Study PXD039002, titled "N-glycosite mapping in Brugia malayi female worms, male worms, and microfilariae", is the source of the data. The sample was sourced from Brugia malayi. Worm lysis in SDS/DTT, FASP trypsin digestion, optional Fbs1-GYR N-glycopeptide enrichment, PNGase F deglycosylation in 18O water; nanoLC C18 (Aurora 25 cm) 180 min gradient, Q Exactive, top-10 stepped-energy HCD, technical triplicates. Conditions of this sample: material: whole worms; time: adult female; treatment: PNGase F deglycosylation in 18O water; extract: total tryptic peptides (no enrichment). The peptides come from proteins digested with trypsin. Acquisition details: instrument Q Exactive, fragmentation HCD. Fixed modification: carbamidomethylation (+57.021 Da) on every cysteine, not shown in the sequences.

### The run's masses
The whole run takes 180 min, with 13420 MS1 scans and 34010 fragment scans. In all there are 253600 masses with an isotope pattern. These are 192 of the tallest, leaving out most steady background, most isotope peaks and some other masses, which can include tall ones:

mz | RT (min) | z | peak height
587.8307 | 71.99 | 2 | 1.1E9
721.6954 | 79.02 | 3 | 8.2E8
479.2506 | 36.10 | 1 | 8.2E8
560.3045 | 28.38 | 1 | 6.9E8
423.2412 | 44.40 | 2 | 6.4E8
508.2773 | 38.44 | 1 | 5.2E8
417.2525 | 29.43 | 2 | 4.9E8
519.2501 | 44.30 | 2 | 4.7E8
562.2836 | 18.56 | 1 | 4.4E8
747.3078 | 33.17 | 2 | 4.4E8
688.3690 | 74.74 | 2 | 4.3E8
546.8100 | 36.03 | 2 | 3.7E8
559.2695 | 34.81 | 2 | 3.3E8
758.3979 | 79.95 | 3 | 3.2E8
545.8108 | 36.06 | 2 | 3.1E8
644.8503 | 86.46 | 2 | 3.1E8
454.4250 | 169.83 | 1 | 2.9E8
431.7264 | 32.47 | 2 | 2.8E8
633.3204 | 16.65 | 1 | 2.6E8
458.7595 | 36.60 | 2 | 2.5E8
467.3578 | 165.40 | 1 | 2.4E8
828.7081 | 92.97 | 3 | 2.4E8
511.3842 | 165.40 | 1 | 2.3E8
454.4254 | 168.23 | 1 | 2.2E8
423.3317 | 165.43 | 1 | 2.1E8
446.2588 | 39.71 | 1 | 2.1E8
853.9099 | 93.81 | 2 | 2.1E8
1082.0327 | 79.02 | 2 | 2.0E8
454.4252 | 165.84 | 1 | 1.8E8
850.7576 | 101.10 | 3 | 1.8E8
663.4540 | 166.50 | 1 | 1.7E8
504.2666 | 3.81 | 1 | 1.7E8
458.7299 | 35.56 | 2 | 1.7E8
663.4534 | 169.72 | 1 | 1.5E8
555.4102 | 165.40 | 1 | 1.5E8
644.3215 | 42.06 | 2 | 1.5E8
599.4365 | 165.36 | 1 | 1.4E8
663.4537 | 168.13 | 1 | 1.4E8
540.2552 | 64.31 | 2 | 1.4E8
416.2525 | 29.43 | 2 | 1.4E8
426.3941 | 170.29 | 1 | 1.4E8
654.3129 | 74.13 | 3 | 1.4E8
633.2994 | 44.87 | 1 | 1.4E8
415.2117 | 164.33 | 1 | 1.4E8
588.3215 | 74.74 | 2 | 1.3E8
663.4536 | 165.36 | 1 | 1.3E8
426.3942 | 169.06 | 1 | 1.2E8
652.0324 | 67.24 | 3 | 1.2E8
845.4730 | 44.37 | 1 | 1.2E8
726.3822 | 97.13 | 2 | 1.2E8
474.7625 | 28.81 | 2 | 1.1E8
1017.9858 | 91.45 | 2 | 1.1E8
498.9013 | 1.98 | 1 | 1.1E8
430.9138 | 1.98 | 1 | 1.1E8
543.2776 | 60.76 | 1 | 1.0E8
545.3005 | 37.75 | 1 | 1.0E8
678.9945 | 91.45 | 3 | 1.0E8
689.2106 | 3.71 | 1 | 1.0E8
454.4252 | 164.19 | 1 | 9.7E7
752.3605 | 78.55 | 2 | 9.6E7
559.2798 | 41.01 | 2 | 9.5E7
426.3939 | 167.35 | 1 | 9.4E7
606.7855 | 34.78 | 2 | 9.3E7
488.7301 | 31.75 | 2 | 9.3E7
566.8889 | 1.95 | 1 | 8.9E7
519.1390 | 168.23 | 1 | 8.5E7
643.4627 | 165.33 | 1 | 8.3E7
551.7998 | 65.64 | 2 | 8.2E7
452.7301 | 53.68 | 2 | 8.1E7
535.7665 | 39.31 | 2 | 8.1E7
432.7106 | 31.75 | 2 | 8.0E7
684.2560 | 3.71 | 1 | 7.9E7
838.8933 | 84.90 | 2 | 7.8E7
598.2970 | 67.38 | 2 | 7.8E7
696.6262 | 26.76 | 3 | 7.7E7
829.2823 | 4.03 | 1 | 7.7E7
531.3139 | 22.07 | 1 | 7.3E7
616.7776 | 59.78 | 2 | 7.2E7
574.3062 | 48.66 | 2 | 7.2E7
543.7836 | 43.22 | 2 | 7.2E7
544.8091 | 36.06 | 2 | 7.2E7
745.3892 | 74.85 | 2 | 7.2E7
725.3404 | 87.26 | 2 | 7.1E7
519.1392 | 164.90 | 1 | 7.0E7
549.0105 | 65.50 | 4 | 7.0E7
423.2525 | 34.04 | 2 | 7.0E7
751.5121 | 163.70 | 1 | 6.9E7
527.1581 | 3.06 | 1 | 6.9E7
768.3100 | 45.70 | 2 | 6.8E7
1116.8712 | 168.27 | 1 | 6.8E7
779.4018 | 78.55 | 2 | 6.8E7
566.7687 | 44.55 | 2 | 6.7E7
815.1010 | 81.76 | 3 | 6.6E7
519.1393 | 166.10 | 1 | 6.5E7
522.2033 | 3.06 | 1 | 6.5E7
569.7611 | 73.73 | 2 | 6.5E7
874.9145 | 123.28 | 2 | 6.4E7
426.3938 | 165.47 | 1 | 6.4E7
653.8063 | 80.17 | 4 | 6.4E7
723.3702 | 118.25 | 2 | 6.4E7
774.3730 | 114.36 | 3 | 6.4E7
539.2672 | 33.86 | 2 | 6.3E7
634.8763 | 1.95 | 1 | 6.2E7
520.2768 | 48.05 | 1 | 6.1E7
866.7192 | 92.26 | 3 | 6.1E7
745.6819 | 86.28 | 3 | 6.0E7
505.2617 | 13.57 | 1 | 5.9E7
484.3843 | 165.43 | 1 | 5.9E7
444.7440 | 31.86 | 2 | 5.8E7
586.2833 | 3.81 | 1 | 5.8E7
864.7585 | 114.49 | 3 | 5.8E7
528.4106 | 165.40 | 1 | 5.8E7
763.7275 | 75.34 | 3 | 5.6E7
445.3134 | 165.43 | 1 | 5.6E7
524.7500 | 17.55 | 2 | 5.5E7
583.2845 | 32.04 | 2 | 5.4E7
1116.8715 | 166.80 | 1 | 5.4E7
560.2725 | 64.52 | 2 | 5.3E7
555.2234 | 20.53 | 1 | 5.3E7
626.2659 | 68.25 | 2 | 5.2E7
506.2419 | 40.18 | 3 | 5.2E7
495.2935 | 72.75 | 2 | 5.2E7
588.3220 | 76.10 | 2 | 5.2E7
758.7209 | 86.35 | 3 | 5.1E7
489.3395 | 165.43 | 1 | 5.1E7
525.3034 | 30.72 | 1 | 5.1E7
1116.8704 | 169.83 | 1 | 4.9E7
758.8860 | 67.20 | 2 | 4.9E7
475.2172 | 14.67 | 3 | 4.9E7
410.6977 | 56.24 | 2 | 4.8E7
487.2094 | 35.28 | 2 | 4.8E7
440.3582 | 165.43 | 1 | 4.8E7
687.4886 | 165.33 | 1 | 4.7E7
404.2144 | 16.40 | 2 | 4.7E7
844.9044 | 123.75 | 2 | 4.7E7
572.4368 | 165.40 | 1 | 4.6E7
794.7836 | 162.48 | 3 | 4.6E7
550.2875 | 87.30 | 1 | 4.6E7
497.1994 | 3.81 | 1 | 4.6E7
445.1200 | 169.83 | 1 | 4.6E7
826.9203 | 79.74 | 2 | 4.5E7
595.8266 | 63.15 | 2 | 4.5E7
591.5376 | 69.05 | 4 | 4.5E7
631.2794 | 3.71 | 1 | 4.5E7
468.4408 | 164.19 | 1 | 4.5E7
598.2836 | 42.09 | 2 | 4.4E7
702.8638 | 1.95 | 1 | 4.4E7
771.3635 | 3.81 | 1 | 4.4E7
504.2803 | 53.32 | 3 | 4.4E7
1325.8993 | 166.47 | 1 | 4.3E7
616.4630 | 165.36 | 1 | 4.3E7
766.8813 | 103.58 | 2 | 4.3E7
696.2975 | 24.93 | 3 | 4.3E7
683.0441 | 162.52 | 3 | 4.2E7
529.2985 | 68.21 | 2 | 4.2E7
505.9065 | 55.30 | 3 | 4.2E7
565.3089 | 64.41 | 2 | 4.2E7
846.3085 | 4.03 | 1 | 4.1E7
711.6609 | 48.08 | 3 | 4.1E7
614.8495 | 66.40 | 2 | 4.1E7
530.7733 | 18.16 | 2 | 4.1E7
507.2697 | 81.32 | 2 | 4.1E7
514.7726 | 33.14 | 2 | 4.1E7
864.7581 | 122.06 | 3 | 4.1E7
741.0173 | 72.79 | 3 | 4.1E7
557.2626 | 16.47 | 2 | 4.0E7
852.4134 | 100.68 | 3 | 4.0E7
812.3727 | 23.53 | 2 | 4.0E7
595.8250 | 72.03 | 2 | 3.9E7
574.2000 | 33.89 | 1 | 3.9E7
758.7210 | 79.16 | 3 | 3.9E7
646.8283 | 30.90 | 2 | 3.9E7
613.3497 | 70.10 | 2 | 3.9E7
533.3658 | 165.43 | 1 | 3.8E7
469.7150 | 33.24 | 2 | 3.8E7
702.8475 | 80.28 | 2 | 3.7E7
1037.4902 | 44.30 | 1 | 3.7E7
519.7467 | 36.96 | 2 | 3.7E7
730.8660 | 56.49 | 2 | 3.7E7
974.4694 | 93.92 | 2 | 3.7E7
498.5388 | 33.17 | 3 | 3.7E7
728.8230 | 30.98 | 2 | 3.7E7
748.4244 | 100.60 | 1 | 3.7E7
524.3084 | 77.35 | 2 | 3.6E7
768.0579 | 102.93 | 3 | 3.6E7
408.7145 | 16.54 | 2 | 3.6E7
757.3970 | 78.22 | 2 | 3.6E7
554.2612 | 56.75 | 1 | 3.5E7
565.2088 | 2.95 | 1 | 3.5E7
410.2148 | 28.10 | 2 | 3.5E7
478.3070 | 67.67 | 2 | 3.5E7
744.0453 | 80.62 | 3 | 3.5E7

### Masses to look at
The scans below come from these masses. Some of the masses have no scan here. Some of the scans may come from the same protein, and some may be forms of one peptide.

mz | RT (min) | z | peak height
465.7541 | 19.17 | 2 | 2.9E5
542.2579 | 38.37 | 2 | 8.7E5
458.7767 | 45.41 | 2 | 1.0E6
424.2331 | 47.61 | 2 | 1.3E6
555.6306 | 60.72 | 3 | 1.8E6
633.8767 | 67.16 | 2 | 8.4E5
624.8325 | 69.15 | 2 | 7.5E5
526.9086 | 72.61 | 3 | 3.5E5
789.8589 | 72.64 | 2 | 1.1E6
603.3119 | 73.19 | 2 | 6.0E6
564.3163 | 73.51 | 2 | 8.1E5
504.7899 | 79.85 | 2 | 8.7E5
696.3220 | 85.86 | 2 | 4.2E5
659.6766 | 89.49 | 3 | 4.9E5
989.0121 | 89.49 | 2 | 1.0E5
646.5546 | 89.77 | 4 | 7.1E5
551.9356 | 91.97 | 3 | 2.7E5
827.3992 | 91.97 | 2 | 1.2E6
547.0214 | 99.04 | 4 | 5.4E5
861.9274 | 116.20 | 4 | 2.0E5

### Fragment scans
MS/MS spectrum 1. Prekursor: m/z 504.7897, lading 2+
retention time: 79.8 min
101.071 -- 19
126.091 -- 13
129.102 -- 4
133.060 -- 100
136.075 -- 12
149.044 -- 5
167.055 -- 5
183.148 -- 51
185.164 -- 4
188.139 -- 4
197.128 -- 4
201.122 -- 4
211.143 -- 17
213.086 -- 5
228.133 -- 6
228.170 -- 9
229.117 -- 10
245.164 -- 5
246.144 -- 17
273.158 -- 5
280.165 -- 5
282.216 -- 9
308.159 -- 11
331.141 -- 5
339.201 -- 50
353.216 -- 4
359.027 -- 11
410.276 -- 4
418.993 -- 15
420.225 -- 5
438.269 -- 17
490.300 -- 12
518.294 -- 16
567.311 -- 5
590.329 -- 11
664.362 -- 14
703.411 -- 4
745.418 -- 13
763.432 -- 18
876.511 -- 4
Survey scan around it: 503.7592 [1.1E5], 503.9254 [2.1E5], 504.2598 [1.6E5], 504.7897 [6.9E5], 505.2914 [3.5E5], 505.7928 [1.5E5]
Assignment: EPVPIQVLN
Assignment confidence: medium
Protein: Proteasome subunit alpha type (bma-pas-6, A0A0K0J8C5), if the peptide is right
Peak assignments: 133.06 -> y1, 246.14 -> y2, 664.36 -> b6, 763.43 -> b7, 876.51 -> b8, 228.13 -> y2-H2O, 229.12 -> y2-NH3, 308.16 -> b3-H2O, 518.29 -> b5-H2O, 745.42 -> b7-H2O, 339.20 -> internal PIQ, 438.27 -> internal VPIQ, 101.07 -> Imm-Q

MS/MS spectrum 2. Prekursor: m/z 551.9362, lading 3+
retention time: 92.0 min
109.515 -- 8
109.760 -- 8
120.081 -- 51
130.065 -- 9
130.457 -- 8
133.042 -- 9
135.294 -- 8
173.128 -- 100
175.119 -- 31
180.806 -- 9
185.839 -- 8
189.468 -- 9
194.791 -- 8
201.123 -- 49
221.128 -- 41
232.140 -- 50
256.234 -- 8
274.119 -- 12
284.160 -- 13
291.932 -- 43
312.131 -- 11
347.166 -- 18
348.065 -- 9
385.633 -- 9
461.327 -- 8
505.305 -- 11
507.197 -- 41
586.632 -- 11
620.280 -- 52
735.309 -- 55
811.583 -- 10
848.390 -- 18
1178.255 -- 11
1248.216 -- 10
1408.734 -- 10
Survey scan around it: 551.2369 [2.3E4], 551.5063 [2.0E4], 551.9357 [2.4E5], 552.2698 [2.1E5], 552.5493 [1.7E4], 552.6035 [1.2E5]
Assignment: SLTFGSVNLDLCDGR
Assignment confidence: high
Protein: Strictosidine synthase family protein (Bm10670, A0A4E9G1A5)
Peak assignments: 175.12 -> y1, 232.14 -> y2, 347.17 -> y3, 507.20 -> y4, 620.28 -> y5, 735.31 -> y6, 848.39 -> y7, 201.12 -> b2, 284.16 -> b3-H2O, 173.13 -> a2, 274.12 -> internal LC, 120.08 -> Imm-F, 133.04 -> Imm-C(cam)

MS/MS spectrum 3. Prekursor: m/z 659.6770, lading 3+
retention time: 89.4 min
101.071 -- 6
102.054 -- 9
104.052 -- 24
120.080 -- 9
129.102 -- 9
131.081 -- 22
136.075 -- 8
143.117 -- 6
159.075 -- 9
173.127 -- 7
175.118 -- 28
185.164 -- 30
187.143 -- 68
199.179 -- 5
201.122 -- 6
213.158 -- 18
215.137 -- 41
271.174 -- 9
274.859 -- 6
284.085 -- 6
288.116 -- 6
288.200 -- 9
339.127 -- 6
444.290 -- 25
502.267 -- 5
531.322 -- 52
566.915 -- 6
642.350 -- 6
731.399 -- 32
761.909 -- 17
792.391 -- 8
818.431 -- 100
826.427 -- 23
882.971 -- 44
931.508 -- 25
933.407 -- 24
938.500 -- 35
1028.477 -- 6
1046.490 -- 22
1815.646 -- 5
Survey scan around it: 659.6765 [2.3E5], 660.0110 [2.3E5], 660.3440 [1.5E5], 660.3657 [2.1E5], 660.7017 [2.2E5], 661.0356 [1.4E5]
Assignment: IVTGMQN(+0.98)GMIISAESGVIR
Assignment confidence: fairly high
Protein: Strictosidine synthase family protein (Bm10670, A0A4E9G1A5)
Peak assignments: 175.12 -> y1, 288.20 -> y2, 444.29 -> y4, 531.32 -> y5, 731.40 -> y7, 818.43 -> y8, 931.51 -> y9, 213.16 -> b2, 502.27 -> b5, 933.41 -> b9, 1046.49 -> b10, 271.17 -> y2-NH3, 642.35 -> y6-H2O, 1028.48 -> b10-H2O, 185.16 -> a2, 131.08 -> internal TG-CO, 159.08 -> internal TG, 173.13 -> internal VT-CO, 201.12 -> internal VT, 288.12 -> internal SAE, 101.07 -> Imm-Q, 102.05 -> Imm-E, 104.05 -> Imm-M

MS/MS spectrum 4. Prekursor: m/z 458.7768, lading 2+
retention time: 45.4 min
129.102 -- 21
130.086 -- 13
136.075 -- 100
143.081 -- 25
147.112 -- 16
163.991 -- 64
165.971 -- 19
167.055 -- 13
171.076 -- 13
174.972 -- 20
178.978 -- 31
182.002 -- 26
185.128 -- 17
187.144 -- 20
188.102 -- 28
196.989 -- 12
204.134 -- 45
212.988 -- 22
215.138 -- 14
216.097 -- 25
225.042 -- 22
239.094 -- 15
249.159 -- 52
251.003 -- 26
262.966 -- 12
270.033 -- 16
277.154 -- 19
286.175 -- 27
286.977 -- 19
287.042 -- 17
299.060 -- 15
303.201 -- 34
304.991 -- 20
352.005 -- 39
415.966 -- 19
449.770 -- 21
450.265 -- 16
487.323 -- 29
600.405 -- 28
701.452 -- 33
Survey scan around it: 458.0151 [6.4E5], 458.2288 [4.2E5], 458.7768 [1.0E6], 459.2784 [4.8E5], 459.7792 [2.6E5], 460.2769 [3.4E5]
Assignment: NTTIAIVGK
Assignment confidence: high
Protein: Proteasome subunit alpha type (bma-pas-6, A0A0K0J8C5)
Peak assignments: 147.11 -> y1, 204.13 -> y2, 303.20 -> y3, 487.32 -> y5, 600.41 -> y6, 701.45 -> y7, 216.10 -> b2, 129.10 -> y1-H2O, 130.09 -> y1-NH3, 286.18 -> y3-NH3, 188.10 -> a2, 449.77 -> parent-H2O 2+, 450.27 -> parent-NH3 2+

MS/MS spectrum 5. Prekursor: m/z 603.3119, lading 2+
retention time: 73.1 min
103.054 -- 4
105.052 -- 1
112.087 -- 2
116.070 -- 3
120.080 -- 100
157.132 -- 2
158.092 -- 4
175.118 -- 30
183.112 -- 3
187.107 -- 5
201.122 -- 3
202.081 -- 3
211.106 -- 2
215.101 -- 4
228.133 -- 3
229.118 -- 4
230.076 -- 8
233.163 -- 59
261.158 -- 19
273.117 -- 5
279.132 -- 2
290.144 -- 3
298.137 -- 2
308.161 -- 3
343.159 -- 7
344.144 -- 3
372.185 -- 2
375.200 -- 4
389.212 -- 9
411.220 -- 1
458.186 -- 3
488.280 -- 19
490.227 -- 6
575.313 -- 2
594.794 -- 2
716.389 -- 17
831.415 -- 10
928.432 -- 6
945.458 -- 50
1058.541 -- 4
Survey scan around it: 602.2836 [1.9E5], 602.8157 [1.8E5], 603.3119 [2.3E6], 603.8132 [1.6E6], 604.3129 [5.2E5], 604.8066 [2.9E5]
Assignment: FLNDIDVVDR
Assignment confidence: high
Protein: Strictosidine synthase family protein (Bm10670, A0A4E9G1A5)
Peak assignments: 175.12 -> y1, 290.14 -> y2, 389.21 -> y3, 488.28 -> y4, 716.39 -> y6, 831.42 -> y7, 945.46 -> y8, 1058.54 -> y9, 261.16 -> b2, 375.20 -> b3, 490.23 -> b4, 158.09 -> y1-NH3, 273.12 -> y2-NH3, 372.19 -> y3-NH3, 928.43 -> y8-NH3, 233.16 -> a2, 594.79 -> parent-NH3 2+, 187.11 -> internal DV-CO, 201.12 -> internal DI-CO, 202.08 -> internal ND-CO, 215.10 -> internal DV, 228.13 -> internal LN, 229.12 -> internal DI, 230.08 -> internal ND, 343.16 -> internal LND, 344.14 -> internal DID, 458.19 -> internal NDID, 112.09 -> Imm-R-NH3, 120.08 -> Imm-F

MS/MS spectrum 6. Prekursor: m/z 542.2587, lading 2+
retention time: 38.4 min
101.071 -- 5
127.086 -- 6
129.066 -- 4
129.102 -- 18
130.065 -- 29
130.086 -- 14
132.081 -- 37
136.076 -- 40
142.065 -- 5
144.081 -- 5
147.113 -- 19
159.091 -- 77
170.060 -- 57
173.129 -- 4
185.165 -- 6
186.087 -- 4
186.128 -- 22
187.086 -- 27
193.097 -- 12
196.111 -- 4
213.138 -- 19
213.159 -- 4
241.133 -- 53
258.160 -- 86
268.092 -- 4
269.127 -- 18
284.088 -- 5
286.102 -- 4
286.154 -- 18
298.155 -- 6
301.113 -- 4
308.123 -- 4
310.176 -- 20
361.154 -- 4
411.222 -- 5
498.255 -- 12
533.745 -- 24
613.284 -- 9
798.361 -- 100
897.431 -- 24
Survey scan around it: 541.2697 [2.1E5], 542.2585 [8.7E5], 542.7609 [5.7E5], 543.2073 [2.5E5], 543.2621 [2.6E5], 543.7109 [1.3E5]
Assignment: WVGQDSTYK
Assignment confidence: high
Protein: Ribosomal protein L15 (bma-rpl-15, A0A0J9Y8G1)
Peak assignments: 147.11 -> y1, 310.18 -> y2, 411.22 -> y3, 498.26 -> y4, 613.28 -> y5, 798.36 -> y7, 897.43 -> y8, 286.15 -> b2, 129.10 -> y1-H2O, 130.09 -> y1-NH3, 258.16 -> a2, 533.75 -> parent-NH3 2+, 186.09 -> internal GQ, 301.11 -> internal GQD, 101.07 -> Imm-Q, 136.08 -> Imm-Y, 159.09 -> Imm-W

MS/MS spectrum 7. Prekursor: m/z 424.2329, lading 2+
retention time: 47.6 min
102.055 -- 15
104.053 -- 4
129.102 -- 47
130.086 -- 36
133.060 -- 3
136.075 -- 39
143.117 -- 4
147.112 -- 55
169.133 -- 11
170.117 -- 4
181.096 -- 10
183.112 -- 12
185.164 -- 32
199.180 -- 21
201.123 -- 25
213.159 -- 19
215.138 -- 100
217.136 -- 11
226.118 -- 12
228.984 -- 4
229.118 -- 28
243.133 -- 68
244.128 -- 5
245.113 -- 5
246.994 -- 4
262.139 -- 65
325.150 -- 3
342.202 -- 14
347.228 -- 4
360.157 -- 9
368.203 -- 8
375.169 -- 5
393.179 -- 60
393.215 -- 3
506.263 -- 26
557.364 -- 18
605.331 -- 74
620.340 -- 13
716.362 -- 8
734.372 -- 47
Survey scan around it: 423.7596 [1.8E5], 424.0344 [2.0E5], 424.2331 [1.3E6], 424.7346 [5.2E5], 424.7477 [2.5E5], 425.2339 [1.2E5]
Assignment: IEVIMDK
Assignment confidence: high
Protein: Strictosidine synthase family protein (Bm10670, A0A4E9G1A5)
Peak assignments: 147.11 -> y1, 262.14 -> y2, 393.18 -> y3, 506.26 -> y4, 605.33 -> y5, 734.37 -> y6, 243.13 -> b2, 342.20 -> b3, 129.10 -> y1-H2O, 130.09 -> y1-NH3, 244.13 -> y2-H2O, 245.11 -> y2-NH3, 375.17 -> y3-H2O, 716.36 -> y6-H2O, 215.14 -> a2, 185.16 -> internal VI-CO, 201.12 -> internal EV-CO, 213.16 -> internal VI, 229.12 -> internal EV, 360.16 -> internal IMD, 102.06 -> Imm-E, 104.05 -> Imm-M

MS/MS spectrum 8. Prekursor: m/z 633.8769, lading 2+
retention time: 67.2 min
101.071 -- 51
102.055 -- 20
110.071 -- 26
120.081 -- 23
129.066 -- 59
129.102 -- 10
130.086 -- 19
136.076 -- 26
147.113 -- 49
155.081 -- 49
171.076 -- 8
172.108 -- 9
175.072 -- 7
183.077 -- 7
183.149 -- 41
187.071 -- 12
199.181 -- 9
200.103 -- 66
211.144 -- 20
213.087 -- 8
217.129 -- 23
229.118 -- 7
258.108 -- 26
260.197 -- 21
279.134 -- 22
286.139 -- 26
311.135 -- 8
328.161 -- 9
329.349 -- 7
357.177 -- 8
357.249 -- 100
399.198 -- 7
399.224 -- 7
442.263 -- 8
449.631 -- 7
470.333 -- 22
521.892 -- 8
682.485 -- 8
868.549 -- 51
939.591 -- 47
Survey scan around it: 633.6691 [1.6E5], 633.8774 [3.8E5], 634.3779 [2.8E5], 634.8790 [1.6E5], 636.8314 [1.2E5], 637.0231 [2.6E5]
Assignment: AGAQAGEVILPIK
Assignment confidence: high
Protein: Bm4411 (Bm4411, A0A0K0JEJ8)
Peak assignments: 147.11 -> y1, 260.20 -> y2, 357.25 -> y3, 470.33 -> y4, 682.49 -> y6, 868.55 -> y8, 939.59 -> y9, 129.07 -> b2, 200.10 -> b3, 328.16 -> b4, 399.20 -> b5, 129.10 -> y1-H2O, 130.09 -> y1-NH3, 311.14 -> b4-NH3, 101.07 -> a2, 172.11 -> a3, 183.15 -> internal LP-CO, 187.07 -> internal GE, 211.14 -> internal LP, 229.12 -> internal EV, 258.11 -> internal AGE, 286.14 -> internal GEV, 357.18 -> internal AGEV, 399.22 -> internal GEVI, 102.06 -> Imm-E

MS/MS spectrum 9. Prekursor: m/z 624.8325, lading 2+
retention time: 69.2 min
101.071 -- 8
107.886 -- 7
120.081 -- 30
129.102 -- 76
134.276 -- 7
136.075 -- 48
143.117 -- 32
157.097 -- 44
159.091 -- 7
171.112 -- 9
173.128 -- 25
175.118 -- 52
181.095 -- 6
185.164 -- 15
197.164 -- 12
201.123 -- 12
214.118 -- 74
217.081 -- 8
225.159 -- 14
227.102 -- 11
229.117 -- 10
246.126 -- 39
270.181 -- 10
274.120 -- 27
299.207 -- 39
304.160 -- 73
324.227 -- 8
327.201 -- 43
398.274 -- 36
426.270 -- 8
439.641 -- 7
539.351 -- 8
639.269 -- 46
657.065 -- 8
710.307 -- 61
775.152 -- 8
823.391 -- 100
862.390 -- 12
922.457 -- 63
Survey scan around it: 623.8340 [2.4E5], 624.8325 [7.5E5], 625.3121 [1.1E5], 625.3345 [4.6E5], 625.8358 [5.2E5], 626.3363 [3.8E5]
Assignment: GVGLVIAGYDER
Assignment confidence: high
Protein: Proteasome subunit alpha type (bma-pas-6, A0A0K0J8C5)
Peak assignments: 175.12 -> y1, 304.16 -> y2, 639.27 -> y5, 710.31 -> y6, 823.39 -> y7, 922.46 -> y8, 157.10 -> b2, 214.12 -> b3, 327.20 -> b4, 426.27 -> b5, 539.35 -> b6, 129.10 -> a2, 299.21 -> a4, 398.27 -> a5, 143.12 -> internal GL-CO, 171.11 -> internal GL, 270.18 -> internal VGL, 136.08 -> Imm-Y

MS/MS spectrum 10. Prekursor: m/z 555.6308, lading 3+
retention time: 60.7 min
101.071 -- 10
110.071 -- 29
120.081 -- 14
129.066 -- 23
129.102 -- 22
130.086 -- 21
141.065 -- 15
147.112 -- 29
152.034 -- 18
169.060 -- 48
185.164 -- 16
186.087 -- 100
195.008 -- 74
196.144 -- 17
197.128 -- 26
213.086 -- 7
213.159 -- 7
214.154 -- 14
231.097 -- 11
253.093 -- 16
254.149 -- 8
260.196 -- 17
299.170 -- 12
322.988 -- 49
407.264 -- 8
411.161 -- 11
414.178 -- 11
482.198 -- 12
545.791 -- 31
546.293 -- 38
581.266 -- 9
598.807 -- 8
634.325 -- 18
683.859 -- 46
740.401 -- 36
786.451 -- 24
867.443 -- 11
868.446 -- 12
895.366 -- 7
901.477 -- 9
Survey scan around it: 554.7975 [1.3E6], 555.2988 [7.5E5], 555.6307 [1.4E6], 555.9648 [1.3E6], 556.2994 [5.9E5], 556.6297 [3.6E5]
Assignment: GQIVASAHDPMGQIIK
Assignment confidence: high
Protein: Strictosidine synthase family protein (Bm10670, A0A4E9G1A5)
Peak assignments: 147.11 -> y1, 260.20 -> y2, 786.45 -> y7, 901.48 -> y8, 598.81 -> y11 2+, 634.33 -> y12 2+, 683.86 -> y13 2+, 740.40 -> y14 2+, 186.09 -> b2, 299.17 -> b3, 129.10 -> y1-H2O, 130.09 -> y1-NH3, 169.06 -> b2-NH3, 185.16 -> internal IV-CO, 213.09 -> internal DP, 213.16 -> internal IV, 253.09 -> internal HD, 411.16 -> internal SAHD, 414.18 -> internal PMGQ, 101.07 -> Imm-Q, 110.07 -> Imm-H

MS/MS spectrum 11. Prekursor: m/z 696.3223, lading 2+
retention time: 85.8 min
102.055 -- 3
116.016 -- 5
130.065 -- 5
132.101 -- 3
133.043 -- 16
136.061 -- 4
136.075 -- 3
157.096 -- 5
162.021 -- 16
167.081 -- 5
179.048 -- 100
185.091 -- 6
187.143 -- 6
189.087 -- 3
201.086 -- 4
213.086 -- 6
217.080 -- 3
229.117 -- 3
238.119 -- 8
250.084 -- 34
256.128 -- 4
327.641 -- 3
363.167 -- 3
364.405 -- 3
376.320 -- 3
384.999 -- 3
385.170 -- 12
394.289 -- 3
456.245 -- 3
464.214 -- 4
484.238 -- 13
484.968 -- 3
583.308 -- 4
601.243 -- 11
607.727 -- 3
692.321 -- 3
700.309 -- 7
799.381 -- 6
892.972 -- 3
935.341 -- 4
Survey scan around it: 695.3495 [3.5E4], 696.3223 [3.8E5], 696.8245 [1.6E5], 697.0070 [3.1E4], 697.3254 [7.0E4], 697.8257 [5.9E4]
Assignment: TDPSAEVVETLAC
Assignment confidence: high
Protein: Proteasome subunit alpha type (bma-pas-6, A0A0K0J8C5)
Peak assignments: 179.05 -> y1, 250.08 -> y2, 363.17 -> y3, 464.21 -> y4, 692.32 -> y6, 217.08 -> b2, 601.24 -> b6, 700.31 -> b7, 799.38 -> b8, 189.09 -> a2, 157.10 -> internal PS-CO, 167.08 -> internal PS-H2O, 185.09 -> internal PS, 201.09 -> internal AE, 213.09 -> internal DP, 229.12 -> internal EV, 238.12 -> internal PSA-H2O, 256.13 -> internal PSA, 385.17 -> internal PSAE, 484.24 -> internal PSAEV, 583.31 -> internal PSAEVV, 102.06 -> Imm-E, 133.04 -> Imm-C(cam)

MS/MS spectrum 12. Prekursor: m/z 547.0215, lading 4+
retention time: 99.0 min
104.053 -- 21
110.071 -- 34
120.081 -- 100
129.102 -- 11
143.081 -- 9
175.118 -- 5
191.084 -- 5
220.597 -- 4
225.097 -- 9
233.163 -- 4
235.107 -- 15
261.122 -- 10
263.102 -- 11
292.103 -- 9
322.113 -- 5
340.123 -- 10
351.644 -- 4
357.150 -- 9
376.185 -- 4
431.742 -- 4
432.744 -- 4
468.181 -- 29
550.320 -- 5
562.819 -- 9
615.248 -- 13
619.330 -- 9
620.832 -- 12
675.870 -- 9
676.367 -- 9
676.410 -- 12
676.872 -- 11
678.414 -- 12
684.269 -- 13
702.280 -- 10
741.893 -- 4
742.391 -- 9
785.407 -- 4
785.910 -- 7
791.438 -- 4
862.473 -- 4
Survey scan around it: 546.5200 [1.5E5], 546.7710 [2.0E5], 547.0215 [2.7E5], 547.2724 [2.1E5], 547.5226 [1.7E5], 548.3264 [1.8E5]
Assignment: HSDQFSMLDFLADKPYIR at M+2
Assignment confidence: high
Protein: Strictosidine synthase family protein (Bm10670, A0A4E9G1A5)
Peak assignments: 175.12 -> y1, 676.41 -> y5, 791.44 -> y6, 862.47 -> y7, 431.74 -> y7 2+, 619.33 -> y10 2+, 675.87 -> y11 2+, 225.10 -> b2, 340.12 -> b3, 468.18 -> b4, 615.25 -> b5, 702.28 -> b6, 351.64 -> b6 2+, 322.11 -> b3-H2O, 684.27 -> b6-H2O, 235.11 -> internal FS, 261.12 -> internal PY, 263.10 -> internal DF, 376.19 -> internal LDF, 104.05 -> Imm-M, 110.07 -> Imm-H, 120.08 -> Imm-F, 676.37 -> y11 2+ M+1, 676.87 -> y11 2+ M+2

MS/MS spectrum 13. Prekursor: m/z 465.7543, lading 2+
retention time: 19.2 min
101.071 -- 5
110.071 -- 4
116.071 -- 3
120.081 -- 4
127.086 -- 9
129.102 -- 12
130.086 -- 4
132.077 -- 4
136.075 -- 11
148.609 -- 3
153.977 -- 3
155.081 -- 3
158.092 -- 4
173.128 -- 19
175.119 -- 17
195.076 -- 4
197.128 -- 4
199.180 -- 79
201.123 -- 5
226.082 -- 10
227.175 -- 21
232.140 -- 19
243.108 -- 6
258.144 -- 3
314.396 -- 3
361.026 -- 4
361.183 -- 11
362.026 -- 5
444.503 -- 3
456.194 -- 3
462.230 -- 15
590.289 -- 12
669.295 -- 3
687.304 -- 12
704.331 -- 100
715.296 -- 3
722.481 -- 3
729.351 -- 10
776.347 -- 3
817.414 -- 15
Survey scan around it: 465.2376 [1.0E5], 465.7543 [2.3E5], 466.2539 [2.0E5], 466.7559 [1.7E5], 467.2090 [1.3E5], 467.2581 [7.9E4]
Assignment: IINQTEGR
Assignment confidence: high
Protein: Bm4411 (Bm4411, A0A0K0JEJ8)
Peak assignments: 175.12 -> y1, 232.14 -> y2, 361.18 -> y3, 462.23 -> y4, 590.29 -> y5, 704.33 -> y6, 817.41 -> y7, 227.18 -> b2, 158.09 -> y1-NH3, 687.30 -> y6-NH3, 199.18 -> a2, 243.11 -> internal NQ, 101.07 -> Imm-Q

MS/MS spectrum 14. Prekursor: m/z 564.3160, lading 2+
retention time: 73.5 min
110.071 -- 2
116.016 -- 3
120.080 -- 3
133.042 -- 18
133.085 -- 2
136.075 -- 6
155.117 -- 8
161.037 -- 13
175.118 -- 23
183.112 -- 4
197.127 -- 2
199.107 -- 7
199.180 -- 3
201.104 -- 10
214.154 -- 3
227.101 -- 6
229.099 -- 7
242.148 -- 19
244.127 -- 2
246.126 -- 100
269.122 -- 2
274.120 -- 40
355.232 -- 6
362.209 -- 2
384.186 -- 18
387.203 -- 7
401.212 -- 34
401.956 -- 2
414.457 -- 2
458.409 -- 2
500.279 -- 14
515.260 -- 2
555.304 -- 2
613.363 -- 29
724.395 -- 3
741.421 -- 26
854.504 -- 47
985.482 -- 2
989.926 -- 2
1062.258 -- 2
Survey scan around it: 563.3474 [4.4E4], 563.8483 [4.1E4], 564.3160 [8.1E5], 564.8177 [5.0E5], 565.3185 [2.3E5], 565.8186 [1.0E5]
Assignment: CILQLVPER
Assignment confidence: high
Protein: Strictosidine synthase family protein (Bm10670, A0A4E9G1A5)
Peak assignments: 175.12 -> y1, 401.21 -> y3, 500.28 -> y4, 613.36 -> y5, 741.42 -> y6, 854.50 -> y7, 274.12 -> b2, 387.20 -> b3, 515.26 -> b4, 384.19 -> y3-NH3, 724.40 -> y6-NH3, 362.21 -> y6-H2O 2+, 133.04 -> a1, 246.13 -> a2, 555.30 -> parent-H2O 2+, 197.13 -> internal VP, 199.11 -> internal PE-CO, 214.15 -> internal LQ-CO, 227.10 -> internal PE, 242.15 -> internal LQ, 355.23 -> internal ILQ

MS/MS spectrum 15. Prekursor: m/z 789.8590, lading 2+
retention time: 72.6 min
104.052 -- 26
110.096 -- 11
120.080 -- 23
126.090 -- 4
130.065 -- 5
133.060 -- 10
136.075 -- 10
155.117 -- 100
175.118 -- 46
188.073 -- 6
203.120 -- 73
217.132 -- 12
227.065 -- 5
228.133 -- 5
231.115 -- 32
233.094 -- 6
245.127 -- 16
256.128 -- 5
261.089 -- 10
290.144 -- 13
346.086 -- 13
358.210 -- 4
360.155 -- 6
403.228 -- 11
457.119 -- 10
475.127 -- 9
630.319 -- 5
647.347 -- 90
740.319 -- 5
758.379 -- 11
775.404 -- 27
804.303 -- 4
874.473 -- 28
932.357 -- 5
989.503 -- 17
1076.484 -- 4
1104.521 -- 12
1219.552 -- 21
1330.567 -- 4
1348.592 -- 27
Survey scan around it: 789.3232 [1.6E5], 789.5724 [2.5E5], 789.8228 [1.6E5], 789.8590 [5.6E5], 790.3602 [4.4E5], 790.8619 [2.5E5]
Assignment: VMEDDDVQPFLDR
Assignment confidence: high
Protein: Proteasome subunit alpha type (bma-pas-6, A0A0K0J8C5)
Peak assignments: 175.12 -> y1, 290.14 -> y2, 403.23 -> y3, 647.35 -> y5, 775.40 -> y6, 874.47 -> y7, 989.50 -> y8, 1104.52 -> y9, 1219.55 -> y10, 1348.59 -> y11, 740.32 -> y12 2+, 231.12 -> b2, 360.16 -> b3, 804.30 -> b7, 932.36 -> b8, 630.32 -> y5-NH3, 758.38 -> y6-NH3, 203.12 -> a2, 217.13 -> internal PF-CO, 228.13 -> internal VQ, 233.09 -> internal ME-CO, 245.13 -> internal PF, 261.09 -> internal ME, 346.09 -> internal DDD, 358.21 -> internal PFL, 475.13 -> internal EDDD, 104.05 -> Imm-M, 120.08 -> Imm-F

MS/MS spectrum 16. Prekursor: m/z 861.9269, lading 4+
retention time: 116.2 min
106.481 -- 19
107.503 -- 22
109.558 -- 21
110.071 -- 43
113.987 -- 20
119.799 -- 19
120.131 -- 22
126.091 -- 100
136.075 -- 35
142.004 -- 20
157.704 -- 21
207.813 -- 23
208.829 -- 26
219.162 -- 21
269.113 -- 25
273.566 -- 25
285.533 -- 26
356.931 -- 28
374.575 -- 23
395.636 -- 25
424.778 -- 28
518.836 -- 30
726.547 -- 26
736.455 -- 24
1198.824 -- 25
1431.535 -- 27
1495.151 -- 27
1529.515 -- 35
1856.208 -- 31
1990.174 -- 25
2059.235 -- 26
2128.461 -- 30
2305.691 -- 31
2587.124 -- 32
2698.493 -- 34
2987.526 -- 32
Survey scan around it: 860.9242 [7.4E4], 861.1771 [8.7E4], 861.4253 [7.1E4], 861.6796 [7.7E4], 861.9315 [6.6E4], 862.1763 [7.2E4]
Assignment: no reliable match

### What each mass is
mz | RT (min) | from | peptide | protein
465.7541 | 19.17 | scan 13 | IINQTEGR | Bm4411 (A0A0K0JEJ8)
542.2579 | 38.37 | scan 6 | WVGQDSTYK | bma-rpl-15
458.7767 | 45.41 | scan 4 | NTTIAIVGK | bma-pas-6
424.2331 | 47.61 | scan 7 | IEVIMDK | Strictosidine synthase family protein (A0A4E9G1A5)
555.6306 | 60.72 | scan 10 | GQIVASAHDPMGQIIK | Strictosidine synthase family protein (A0A4E9G1A5)
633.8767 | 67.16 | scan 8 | AGAQAGEVILPIK | Bm4411 (A0A0K0JEJ8)
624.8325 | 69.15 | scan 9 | GVGLVIAGYDER | bma-pas-6
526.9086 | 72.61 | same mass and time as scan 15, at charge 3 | VMEDDDVQPFLDR | bma-pas-6
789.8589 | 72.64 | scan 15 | VMEDDDVQPFLDR | bma-pas-6
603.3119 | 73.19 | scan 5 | FLNDIDVVDR | Strictosidine synthase family protein (A0A4E9G1A5)
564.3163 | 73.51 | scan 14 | CILQLVPER | Strictosidine synthase family protein (A0A4E9G1A5)
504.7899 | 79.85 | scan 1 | EPVPIQVLN (uncertain) | bma-pas-6, if the peptide is right
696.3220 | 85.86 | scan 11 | TDPSAEVVETLAC | bma-pas-6
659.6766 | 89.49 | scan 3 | IVTGMQN(+0.98)GMIISAESGVIR | Strictosidine synthase family protein (A0A4E9G1A5)
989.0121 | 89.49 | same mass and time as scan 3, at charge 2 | IVTGMQN(+0.98)GMIISAESGVIR | Strictosidine synthase family protein (A0A4E9G1A5)
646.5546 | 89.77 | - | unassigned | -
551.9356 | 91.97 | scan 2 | SLTFGSVNLDLCDGR | Strictosidine synthase family protein (A0A4E9G1A5)
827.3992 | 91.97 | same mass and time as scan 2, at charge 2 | SLTFGSVNLDLCDGR | Strictosidine synthase family protein (A0A4E9G1A5)
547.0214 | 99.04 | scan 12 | HSDQFSMLDFLADKPYIR at M+2 | Strictosidine synthase family protein (A0A4E9G1A5)
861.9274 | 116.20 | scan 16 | unassigned | -

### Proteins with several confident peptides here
- Scans 2, 3, 5, 7, 10, 12 and 14: 7 peptides of Strictosidine synthase family protein (Bm10670, A0A4E9G1A5). These scans cover residues 74-92, 94-108, 165-174, 214-220, 290-307, 309-317 and 340-355 of its 387 residues.
- Scans 4, 9, 11 and 15: 4 peptides of Proteasome subunit alpha type (bma-pas-6, A0A0K0J8C5). These scans cover residues 129-140, 147-159, 209-217 and 223-235 of its 259 residues. Scan 1 may belong here too.
- Scans 8 and 13: 2 peptides of Bm4411 (Bm4411, A0A0K0JEJ8). These scans cover residues 23-30 and 94-106 of its 108 residues.